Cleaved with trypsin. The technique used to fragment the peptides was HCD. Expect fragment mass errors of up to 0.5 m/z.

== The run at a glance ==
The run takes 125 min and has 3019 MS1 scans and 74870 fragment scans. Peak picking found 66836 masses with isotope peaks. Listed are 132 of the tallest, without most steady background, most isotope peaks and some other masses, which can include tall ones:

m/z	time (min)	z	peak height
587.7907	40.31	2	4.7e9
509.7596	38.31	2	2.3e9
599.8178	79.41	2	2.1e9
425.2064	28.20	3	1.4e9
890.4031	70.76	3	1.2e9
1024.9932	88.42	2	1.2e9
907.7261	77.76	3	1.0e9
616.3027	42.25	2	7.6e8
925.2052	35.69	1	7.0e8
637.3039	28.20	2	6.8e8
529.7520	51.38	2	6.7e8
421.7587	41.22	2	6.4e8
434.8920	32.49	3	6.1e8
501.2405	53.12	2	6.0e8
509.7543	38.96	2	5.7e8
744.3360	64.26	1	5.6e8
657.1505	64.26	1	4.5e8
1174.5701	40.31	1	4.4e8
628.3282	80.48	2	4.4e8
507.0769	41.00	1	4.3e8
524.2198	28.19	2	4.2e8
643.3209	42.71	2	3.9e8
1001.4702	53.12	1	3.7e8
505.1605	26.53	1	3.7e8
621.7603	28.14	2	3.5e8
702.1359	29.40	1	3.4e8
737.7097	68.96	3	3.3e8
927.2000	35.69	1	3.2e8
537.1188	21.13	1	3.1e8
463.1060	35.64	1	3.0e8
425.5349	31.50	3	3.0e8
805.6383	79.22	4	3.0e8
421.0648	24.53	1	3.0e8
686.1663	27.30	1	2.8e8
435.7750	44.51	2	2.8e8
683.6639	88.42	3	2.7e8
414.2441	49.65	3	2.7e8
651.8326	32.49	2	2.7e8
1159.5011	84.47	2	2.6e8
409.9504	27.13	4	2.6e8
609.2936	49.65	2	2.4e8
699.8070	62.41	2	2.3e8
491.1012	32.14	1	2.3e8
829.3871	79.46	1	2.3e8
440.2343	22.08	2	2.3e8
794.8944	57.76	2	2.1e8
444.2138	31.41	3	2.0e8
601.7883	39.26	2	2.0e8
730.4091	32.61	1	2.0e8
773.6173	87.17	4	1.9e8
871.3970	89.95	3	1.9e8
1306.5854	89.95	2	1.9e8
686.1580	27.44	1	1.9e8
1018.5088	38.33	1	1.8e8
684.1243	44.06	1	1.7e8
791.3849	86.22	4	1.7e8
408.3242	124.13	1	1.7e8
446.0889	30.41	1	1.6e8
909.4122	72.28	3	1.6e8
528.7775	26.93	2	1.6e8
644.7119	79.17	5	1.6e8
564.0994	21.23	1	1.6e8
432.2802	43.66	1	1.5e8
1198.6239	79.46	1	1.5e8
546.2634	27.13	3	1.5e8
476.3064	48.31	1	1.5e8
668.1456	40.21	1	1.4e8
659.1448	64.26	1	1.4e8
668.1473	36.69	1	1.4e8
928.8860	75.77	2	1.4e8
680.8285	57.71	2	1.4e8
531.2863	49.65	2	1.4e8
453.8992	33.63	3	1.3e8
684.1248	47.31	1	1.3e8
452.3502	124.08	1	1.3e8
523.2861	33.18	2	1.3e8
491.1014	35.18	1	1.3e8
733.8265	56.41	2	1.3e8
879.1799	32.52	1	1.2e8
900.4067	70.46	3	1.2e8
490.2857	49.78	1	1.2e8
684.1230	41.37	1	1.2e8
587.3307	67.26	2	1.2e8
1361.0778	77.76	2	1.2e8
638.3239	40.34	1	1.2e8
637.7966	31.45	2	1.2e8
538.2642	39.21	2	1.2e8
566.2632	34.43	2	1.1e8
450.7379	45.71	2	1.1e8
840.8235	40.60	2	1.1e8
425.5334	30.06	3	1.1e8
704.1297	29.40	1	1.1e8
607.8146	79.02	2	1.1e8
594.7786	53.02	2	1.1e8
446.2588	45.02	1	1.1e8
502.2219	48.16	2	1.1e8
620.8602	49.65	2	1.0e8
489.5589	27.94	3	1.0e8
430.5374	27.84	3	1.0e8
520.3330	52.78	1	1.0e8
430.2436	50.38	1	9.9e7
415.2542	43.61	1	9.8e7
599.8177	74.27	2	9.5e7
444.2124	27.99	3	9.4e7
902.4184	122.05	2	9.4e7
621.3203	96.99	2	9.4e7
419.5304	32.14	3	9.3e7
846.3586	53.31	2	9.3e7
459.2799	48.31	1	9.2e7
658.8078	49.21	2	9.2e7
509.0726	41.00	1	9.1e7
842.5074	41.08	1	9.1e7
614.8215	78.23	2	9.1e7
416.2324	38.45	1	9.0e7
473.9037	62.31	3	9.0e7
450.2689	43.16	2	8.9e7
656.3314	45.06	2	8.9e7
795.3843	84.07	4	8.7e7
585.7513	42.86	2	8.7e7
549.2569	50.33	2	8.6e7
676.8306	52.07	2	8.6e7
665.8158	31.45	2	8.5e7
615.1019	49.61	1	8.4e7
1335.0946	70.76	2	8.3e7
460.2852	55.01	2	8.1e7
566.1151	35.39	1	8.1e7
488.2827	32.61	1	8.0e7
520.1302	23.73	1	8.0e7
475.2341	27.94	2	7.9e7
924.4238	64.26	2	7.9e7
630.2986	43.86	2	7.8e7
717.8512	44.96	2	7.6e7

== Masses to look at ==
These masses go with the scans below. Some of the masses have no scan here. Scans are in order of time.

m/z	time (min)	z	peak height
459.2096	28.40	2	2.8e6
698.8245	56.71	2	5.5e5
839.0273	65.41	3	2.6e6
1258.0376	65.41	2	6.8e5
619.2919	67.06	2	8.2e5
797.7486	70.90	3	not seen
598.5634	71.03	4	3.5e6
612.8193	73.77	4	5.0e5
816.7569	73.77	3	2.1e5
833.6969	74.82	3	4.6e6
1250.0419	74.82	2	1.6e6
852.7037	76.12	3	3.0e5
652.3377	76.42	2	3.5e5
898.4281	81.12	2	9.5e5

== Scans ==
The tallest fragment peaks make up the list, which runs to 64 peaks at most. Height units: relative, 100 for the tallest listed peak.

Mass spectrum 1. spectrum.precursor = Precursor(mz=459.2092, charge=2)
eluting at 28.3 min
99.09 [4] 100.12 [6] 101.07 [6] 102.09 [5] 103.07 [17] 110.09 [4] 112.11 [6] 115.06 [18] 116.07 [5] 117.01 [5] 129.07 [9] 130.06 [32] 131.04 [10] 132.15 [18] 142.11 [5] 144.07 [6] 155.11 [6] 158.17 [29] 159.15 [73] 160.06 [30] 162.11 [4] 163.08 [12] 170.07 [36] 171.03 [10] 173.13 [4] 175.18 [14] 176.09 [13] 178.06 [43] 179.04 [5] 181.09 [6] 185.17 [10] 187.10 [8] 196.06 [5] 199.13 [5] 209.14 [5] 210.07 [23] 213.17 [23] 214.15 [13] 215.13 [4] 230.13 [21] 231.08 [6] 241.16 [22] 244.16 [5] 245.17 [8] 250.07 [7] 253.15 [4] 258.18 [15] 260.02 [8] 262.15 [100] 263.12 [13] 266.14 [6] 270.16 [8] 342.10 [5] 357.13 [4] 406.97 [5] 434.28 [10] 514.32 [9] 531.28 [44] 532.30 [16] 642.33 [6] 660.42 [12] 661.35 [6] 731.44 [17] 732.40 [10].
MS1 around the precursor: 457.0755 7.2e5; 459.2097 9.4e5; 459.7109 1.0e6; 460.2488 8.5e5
Peptide matches:
1) WAEPGDSR - 99%
Peaks accounted for: 158.17 is y1-NH3+, 175.18 is y1+, 230.13 is a2+, 244.16 is y2-H2O+, 245.17 is y2-NH3+, 258.18 is b2+, 262.15 is y2+, 266.14 is y5++, 434.28 is y4+, 514.32 is y5-NH3+, 531.28 is y5+, 532.30 is y5+ iso1, 642.33 is y6-H2O+, 660.42 is y6+, 661.35 is y6+ iso1, 731.44 is y7+, 732.40 is y7+ iso1

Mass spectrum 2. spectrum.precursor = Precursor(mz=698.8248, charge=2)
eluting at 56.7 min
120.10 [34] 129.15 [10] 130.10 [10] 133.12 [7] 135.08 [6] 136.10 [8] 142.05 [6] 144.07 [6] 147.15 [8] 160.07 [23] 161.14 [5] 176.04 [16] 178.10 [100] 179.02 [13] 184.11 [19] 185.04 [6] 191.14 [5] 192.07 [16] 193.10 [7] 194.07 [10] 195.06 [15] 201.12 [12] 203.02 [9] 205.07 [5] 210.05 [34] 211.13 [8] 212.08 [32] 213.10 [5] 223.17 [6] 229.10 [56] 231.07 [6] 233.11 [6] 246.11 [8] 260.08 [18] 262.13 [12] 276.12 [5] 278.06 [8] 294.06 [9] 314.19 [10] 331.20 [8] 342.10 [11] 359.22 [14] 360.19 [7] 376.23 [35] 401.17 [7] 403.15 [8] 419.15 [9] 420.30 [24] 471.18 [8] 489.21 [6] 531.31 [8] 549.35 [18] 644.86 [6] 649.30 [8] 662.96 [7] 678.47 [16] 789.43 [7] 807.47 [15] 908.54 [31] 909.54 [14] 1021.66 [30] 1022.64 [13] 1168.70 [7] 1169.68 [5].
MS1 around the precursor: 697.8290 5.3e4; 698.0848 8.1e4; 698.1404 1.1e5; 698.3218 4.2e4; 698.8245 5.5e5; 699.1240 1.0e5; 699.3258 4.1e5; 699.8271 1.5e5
Peptide matches:
1) NNFLTEEEC(cam)IK - 99%
Peaks accounted for: 120.10 is immonium F, 129.15 is y1-H2O+, 147.15 is y1+, 201.12 is a2+, 212.08 is b2-NH3+, 229.10 is b2+, 260.08 is y2+, 359.22 is b3-NH3+, 376.23 is b3+, 403.15 is y3-NH3+, 420.30 is y3+, 471.18 is b4-H2O+, 489.21 is b4+, 531.31 is y4-H2O+, 549.35 is y4+, 678.47 is y5+, 789.43 is y6-H2O+, 807.47 is y6+, 908.54 is y7+, 909.54 is y7+ iso1, 1021.66 is y8+, 1022.64 is y8+ iso1, 1168.70 is y9+, 1169.68 is y9+ iso1

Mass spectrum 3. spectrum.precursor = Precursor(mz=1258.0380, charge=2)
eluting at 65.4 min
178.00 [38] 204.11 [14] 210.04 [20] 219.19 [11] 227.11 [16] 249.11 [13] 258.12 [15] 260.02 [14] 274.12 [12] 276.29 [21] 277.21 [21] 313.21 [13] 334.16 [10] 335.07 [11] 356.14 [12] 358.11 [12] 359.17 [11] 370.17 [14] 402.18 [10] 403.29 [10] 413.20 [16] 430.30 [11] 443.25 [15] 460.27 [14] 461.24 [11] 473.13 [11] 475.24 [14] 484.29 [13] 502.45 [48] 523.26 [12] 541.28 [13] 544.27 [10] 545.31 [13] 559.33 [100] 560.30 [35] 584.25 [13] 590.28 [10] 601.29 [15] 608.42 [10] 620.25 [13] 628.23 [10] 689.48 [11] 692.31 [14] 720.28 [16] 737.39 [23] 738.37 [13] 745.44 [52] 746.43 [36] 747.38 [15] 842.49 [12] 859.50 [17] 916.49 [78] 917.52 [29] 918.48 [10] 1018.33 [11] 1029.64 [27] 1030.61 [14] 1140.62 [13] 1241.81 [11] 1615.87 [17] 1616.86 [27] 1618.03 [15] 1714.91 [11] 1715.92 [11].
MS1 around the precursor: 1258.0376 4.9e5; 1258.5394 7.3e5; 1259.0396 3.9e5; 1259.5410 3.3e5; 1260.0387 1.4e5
Peptide matches:
1) FEGSGC(cam)VVC(cam)NTM(ox)QLGNWGPEEK - 90%
Peaks accounted for: 249.11 is a2+, 276.29 is y2+, 277.21 is b2+, 334.16 is b3+, 460.27 is b5-H2O+, 484.29 is y4-H2O+, 502.45 is y4+, 541.28 is y5-H2O+, 559.33 is y5+, 560.30 is y5+ iso1, 620.25 is b6-H2O+, 737.39 is b7+, 738.37 is b7+ iso1, 745.44 is y6+, 842.49 is y7-NH3+, 859.50 is y7+, 916.49 is y8+, 917.52 is y8+ iso1, 1029.64 is y9+, 1030.61 is y9+ iso1, 1140.62 is y10-NH3+

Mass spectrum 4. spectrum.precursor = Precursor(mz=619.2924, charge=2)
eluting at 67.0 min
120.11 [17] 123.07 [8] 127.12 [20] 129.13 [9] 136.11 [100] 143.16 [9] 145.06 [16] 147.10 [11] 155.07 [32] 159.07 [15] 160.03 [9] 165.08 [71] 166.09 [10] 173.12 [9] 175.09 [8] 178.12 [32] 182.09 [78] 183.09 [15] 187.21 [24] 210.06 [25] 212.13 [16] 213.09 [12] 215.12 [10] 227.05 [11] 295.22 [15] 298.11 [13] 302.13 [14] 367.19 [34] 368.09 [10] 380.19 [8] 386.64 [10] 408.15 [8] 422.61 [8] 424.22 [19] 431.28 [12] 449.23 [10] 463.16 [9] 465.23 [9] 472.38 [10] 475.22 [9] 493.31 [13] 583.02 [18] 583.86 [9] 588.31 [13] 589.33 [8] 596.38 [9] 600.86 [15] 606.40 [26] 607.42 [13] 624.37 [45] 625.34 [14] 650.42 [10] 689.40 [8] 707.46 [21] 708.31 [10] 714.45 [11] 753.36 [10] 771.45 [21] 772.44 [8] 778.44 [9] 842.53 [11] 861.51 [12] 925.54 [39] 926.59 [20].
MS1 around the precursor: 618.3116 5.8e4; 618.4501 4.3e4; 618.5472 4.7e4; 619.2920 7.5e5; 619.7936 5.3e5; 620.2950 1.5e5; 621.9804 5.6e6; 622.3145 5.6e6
Peptide matches:
1) GPGPDSLM(ox)ATLY - 99%
Peaks accounted for: 127.12 is a2+, 136.11 is immonium Y, 155.07 is b2+, 165.08 is y1-NH3+, 182.09 is y1+, 212.13 is b3+, 295.22 is y2+, 424.22 is b5+, 449.23 is y4-H2O+, 493.31 is b6-H2O+, 596.38 is a7+ or y5-H2O+, 606.40 is b7-H2O+, 607.42 is b7-H2O+ iso1, 624.37 is b7+, 625.34 is b7+ iso1, 753.36 is b8-H2O+, 771.45 is b8+, 772.44 is b8+ iso1, 842.53 is b9+, 925.54 is b10-H2O+, 926.59 is b10-H2O+ iso1

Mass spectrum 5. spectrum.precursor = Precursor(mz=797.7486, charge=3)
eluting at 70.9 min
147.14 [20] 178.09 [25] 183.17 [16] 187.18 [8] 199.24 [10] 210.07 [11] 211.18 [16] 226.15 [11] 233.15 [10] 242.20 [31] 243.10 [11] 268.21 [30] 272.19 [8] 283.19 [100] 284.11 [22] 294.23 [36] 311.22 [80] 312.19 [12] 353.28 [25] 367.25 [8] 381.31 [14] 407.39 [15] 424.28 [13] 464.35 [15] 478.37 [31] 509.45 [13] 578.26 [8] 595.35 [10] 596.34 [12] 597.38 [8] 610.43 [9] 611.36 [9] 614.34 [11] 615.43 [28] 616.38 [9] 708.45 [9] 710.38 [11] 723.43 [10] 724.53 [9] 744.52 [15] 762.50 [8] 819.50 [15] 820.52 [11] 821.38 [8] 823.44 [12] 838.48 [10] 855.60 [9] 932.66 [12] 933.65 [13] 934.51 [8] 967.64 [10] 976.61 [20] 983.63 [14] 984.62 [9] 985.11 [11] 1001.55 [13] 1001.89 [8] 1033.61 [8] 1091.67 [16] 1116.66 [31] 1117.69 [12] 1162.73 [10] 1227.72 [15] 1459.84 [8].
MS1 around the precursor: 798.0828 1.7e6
Peptide matches:
1) YFIKPLGLTNQDEQEHALFK - 99%
Peaks accounted for: 147.14 is y1+, 283.19 is a2+, 294.23 is y2+, 311.22 is b2+, 407.39 is y3+, 424.28 is b3+, 478.37 is y4+, 615.43 is y5+, 616.38 is y5+ iso1, 744.52 is y6+ or b6-H2O+, 762.50 is b6+, 819.50 is b7+, 932.66 is b8+, 983.63 is y8-H2O+, 1001.55 is y8+, 1033.61 is b9+, 1116.66 is y9+, 1117.69 is y9+ iso1, 1459.84 is y12+

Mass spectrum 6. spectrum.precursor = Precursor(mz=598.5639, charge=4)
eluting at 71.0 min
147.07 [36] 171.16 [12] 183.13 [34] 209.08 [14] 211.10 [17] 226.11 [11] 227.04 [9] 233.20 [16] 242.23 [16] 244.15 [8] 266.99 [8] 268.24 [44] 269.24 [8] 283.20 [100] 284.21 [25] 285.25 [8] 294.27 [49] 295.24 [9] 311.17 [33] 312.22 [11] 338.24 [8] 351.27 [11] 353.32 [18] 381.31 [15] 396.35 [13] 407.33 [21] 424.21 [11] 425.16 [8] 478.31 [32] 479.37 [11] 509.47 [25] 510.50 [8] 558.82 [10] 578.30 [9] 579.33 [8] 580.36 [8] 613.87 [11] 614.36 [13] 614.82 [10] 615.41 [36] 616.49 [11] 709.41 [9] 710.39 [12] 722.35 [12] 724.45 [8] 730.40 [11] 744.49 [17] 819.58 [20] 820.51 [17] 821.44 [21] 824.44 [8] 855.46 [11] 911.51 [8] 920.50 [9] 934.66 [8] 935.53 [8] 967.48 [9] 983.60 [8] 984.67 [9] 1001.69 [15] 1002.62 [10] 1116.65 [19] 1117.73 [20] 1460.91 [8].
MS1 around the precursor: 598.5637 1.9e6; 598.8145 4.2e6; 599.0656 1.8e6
Same neutral mass as scan 5, in a different charge state and at about the same time. The peaks in common include that scan's b7+, y1+, y2+, y3+, y4+, y5+, y8+ and y9+.
Peptide matches:
1) YFIKPLGLTNQDEQEHALFK - 99%
Peaks accounted for: 147.07 is y1+, 283.20 is a2+, 294.27 is y2+, 311.17 is b2+, 396.35 is a3+, 407.33 is y3+, 424.21 is b3+, 478.31 is y4+, 479.37 is y4+ iso1, 558.82 is y9++, 615.41 is y5+, 616.49 is y5+ iso1, 730.40 is y12++, 744.49 is y6+, 819.58 is b7+, 824.44 is b14++, 855.46 is y7-NH3+, 911.51 is y16-H2O++, 920.50 is y16++, 983.60 is y8-H2O+, 1001.69 is y8+, 1002.62 is y8+ iso1, 1116.65 is y9+

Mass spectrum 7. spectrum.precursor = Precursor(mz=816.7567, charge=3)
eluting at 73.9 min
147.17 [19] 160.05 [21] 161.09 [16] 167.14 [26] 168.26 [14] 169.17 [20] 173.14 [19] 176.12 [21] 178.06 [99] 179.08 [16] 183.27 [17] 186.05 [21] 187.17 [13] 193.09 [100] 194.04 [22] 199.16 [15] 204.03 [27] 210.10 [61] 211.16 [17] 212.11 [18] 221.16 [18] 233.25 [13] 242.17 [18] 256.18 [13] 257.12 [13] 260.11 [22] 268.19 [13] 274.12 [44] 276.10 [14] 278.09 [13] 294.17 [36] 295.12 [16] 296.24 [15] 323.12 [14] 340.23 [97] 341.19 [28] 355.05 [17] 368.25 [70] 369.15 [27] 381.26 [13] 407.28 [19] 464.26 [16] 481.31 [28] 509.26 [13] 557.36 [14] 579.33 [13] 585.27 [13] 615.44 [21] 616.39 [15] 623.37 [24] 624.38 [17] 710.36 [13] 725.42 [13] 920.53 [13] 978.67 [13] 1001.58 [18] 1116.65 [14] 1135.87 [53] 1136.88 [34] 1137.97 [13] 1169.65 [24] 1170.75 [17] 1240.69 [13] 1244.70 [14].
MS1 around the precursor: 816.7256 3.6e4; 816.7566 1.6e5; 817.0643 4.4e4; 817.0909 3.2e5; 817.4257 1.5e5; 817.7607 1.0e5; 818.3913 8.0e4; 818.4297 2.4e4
Against scan 6, this peptide measures about 57.02 Da heavier. The peaks in common include scan 6's y1+, y2+, y3+, y5+, y8+, y9+ and y16++. Moved by the same mass: that scan's b2+ to 368.25, b3+ to 481.31.
Peptide matches:
1) (cam)-YFIKPLGLTNQDEQEHALFK - 85%
Peaks accounted for: 147.17 is y1+, 193.09 is a1+, 221.16 is b1+, 294.17 is y2+, 340.23 is a2+, 368.25 is b2+, 407.28 is y3+, 481.31 is b3+, 615.44 is y5+, 920.53 is y16++, 1001.58 is y8+, 1116.65 is y9+, 1244.70 is y10+

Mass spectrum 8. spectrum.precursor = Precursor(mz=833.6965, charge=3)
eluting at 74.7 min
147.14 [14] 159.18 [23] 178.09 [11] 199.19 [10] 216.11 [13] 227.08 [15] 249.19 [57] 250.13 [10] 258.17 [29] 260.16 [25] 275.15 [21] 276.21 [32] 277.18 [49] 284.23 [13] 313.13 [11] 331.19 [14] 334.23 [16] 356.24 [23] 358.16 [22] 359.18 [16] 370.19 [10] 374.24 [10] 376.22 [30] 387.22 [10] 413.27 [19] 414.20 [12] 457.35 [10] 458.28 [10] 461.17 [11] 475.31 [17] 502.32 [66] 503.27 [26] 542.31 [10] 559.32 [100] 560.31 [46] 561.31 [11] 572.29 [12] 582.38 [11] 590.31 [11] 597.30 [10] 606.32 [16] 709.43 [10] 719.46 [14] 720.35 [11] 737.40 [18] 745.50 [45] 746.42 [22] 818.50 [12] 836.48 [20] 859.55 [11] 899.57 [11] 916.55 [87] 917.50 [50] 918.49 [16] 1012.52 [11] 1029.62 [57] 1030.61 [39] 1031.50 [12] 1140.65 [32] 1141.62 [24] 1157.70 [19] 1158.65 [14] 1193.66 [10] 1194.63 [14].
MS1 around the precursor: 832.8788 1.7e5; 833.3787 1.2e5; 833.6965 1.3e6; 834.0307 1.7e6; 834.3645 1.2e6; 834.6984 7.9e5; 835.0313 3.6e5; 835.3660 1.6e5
Relative to scan 3, the neutral mass is about 15.99 Da lighter. Shared peaks include scan 3's b7+, y2+, y4+, y5+, y6+, y7+, y8+ and y9+.
Peptide matches:
1) FEGSGC(cam)VVC(cam)NTMQLGNWGPEEK - 99%
Peaks accounted for: 147.14 is y1+, 159.18 is immonium W, 249.19 is a2+, 276.21 is y2+, 277.18 is b2+, 334.23 is b3+, 502.32 is y4+, 503.27 is y4+ iso1, 542.31 is y5-NH3+, 559.32 is y5+, 560.31 is y5+ iso1, 597.30 is b11-H2O++, 606.32 is b11++, 709.43 is a7+, 719.46 is b7-H2O+, 737.40 is b7+, 745.50 is y6+, 746.42 is y6+ iso1, 818.50 is b8-H2O+, 836.48 is b8+, 859.55 is y7+, 916.55 is y8+, 917.50 is y8+ iso1, 1029.62 is y9+, 1030.61 is y9+ iso1, 1140.65 is y10-NH3+, 1141.62 is y10-NH3+ iso1, 1157.70 is y10+, 1158.65 is y10+ iso1

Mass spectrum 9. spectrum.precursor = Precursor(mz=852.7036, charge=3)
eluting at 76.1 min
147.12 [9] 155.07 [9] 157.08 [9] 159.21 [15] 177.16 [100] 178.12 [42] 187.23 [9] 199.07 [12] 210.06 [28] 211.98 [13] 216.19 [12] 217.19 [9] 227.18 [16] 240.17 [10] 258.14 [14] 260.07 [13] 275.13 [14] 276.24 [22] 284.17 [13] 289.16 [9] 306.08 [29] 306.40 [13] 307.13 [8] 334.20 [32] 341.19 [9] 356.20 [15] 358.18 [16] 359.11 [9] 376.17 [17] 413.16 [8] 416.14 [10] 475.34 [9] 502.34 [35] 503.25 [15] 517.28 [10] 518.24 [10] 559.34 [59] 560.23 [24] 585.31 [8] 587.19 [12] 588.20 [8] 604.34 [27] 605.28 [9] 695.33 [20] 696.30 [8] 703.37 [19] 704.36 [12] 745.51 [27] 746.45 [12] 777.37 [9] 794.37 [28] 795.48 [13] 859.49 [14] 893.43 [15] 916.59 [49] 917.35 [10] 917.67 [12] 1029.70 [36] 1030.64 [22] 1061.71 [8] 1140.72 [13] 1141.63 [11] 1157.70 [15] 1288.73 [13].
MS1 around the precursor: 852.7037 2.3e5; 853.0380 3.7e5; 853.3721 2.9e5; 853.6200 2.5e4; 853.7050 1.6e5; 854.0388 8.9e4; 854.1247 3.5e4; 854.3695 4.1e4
Against scan 8, this peptide measures about 57.02 Da heavier. Shared peaks include scan 8's y2+, y4+, y5+, y6+, y7+, y8+, y9+ and y10+. Moved by the same mass: that scan's b2+ to 334.20, b7+ to 794.37, b8+ to 893.43.
Peptide matches:
1) (cam)-FEGSGC(cam)VVC(cam)NTMQLGNWGPEEK - 55%
2) FE(cam)GSGC(cam)VVC(cam)NTMQLGNWGPEEK - 10%
Peaks accounted for (best match): 147.12 is y1+, 159.21 is immonium W, 177.16 is a1+, 276.24 is y2+, 334.20 is b2+, 502.34 is y4+, 503.25 is y4+ iso1, 517.28 is b5-H2O+, 559.34 is y5+, 560.23 is y5+ iso1, 695.33 is b6+, 696.30 is b6+ iso1, 745.51 is y6+, 746.45 is y6+ iso1, 794.37 is b7+, 795.48 is b7+ iso1, 859.49 is y7+, 893.43 is b8+, 916.59 is y8+, 1029.70 is y9+, 1030.64 is y9+ iso1, 1157.70 is y10+, 1288.73 is y11+

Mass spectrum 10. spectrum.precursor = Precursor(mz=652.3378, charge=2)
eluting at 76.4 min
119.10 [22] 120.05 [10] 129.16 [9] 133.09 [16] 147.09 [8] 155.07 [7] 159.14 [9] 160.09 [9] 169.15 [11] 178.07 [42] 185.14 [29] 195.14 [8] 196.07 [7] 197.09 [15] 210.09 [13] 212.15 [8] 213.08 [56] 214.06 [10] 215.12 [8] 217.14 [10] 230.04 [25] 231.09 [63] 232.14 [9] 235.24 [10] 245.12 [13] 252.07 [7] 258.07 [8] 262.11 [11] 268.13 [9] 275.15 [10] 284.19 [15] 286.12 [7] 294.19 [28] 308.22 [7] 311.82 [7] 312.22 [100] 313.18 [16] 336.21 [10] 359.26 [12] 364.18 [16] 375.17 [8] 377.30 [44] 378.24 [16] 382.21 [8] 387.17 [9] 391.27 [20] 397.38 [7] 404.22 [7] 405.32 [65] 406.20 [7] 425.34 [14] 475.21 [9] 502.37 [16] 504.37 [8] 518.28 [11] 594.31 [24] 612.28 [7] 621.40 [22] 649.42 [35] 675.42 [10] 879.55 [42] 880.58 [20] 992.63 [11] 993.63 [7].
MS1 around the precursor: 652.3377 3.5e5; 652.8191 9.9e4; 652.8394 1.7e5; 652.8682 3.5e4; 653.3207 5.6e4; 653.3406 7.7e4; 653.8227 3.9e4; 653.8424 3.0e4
Peptide matches:
1) DPVIPGIHPFPD - 99%
Peaks accounted for: 185.14 is a2+, 195.14 is b2-H2O+, 213.08 is b2+, 231.09 is y2+, 284.19 is a3+, 294.19 is b3-H2O+, 312.22 is b3+, 378.24 is y3+, 397.38 is a4+, 425.34 is b4+, 475.21 is y4+, 504.37 is b5-H2O+, 594.31 is y5-H2O+, 612.28 is y5+, 879.55 is y8+, 880.58 is y8+ iso1, 992.63 is y9+, 993.63 is y9+ iso1

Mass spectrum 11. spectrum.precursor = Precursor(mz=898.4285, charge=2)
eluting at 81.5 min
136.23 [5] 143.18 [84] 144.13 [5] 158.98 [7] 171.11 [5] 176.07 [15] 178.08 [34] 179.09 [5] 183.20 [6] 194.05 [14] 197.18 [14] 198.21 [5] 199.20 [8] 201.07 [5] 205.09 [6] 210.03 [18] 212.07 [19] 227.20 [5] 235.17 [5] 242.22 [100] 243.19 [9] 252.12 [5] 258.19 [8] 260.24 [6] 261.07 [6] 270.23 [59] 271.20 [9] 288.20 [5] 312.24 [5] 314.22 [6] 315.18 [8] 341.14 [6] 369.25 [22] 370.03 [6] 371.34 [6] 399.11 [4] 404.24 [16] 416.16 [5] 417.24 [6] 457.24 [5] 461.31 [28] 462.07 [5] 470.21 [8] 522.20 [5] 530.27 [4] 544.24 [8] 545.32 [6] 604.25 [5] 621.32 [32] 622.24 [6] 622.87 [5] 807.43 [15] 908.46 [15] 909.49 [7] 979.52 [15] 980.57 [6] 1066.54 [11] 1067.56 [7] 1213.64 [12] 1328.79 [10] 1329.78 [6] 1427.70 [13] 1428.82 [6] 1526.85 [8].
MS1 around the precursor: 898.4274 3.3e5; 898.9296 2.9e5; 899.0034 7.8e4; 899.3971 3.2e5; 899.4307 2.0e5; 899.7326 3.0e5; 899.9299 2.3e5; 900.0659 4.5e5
Peptide matches:
1) (cam)-LVVVDFSATWC(cam)GPC(cam)K - 85%
Peaks accounted for: 143.18 is a1+, 171.11 is b1+, 242.22 is a2+, 252.12 is b2-H2O+, 270.23 is b2+, 369.25 is b3+, 404.24 is y3+, 461.31 is y4+, 604.25 is y5-NH3+, 621.32 is y5+, 622.24 is y5+ iso1, 807.43 is y6+, 908.46 is y7+, 909.49 is y7+ iso1, 979.52 is y8+, 980.57 is y8+ iso1, 1066.54 is y9+, 1067.56 is y9+ iso1, 1213.64 is y10+, 1328.79 is y11+, 1329.78 is y11+ iso1, 1427.70 is y12+, 1428.82 is y12+ iso1, 1526.85 is y13+

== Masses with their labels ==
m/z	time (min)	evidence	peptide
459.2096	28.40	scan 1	WAEPGDSR
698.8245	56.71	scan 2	NNFLTEEEC(cam)IK
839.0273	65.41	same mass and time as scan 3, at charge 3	FEGSGC(cam)VVC(cam)NTM(ox)QLGNWGPEEK
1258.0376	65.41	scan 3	FEGSGC(cam)VVC(cam)NTM(ox)QLGNWGPEEK
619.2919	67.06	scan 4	GPGPDSLM(ox)ATLY
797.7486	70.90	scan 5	YFIKPLGLTNQDEQEHALFK
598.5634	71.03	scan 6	YFIKPLGLTNQDEQEHALFK
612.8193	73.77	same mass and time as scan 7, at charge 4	(cam)-YFIKPLGLTNQDEQEHALFK
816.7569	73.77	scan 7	(cam)-YFIKPLGLTNQDEQEHALFK
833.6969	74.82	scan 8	FEGSGC(cam)VVC(cam)NTMQLGNWGPEEK
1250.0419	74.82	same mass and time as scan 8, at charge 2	FEGSGC(cam)VVC(cam)NTMQLGNWGPEEK
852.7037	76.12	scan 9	(cam)-FEGSGC(cam)VVC(cam)NTMQLGNWGPEEK (uncertain)
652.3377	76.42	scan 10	DPVIPGIHPFPD
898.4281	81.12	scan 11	(cam)-LVVVDFSATWC(cam)GPC(cam)K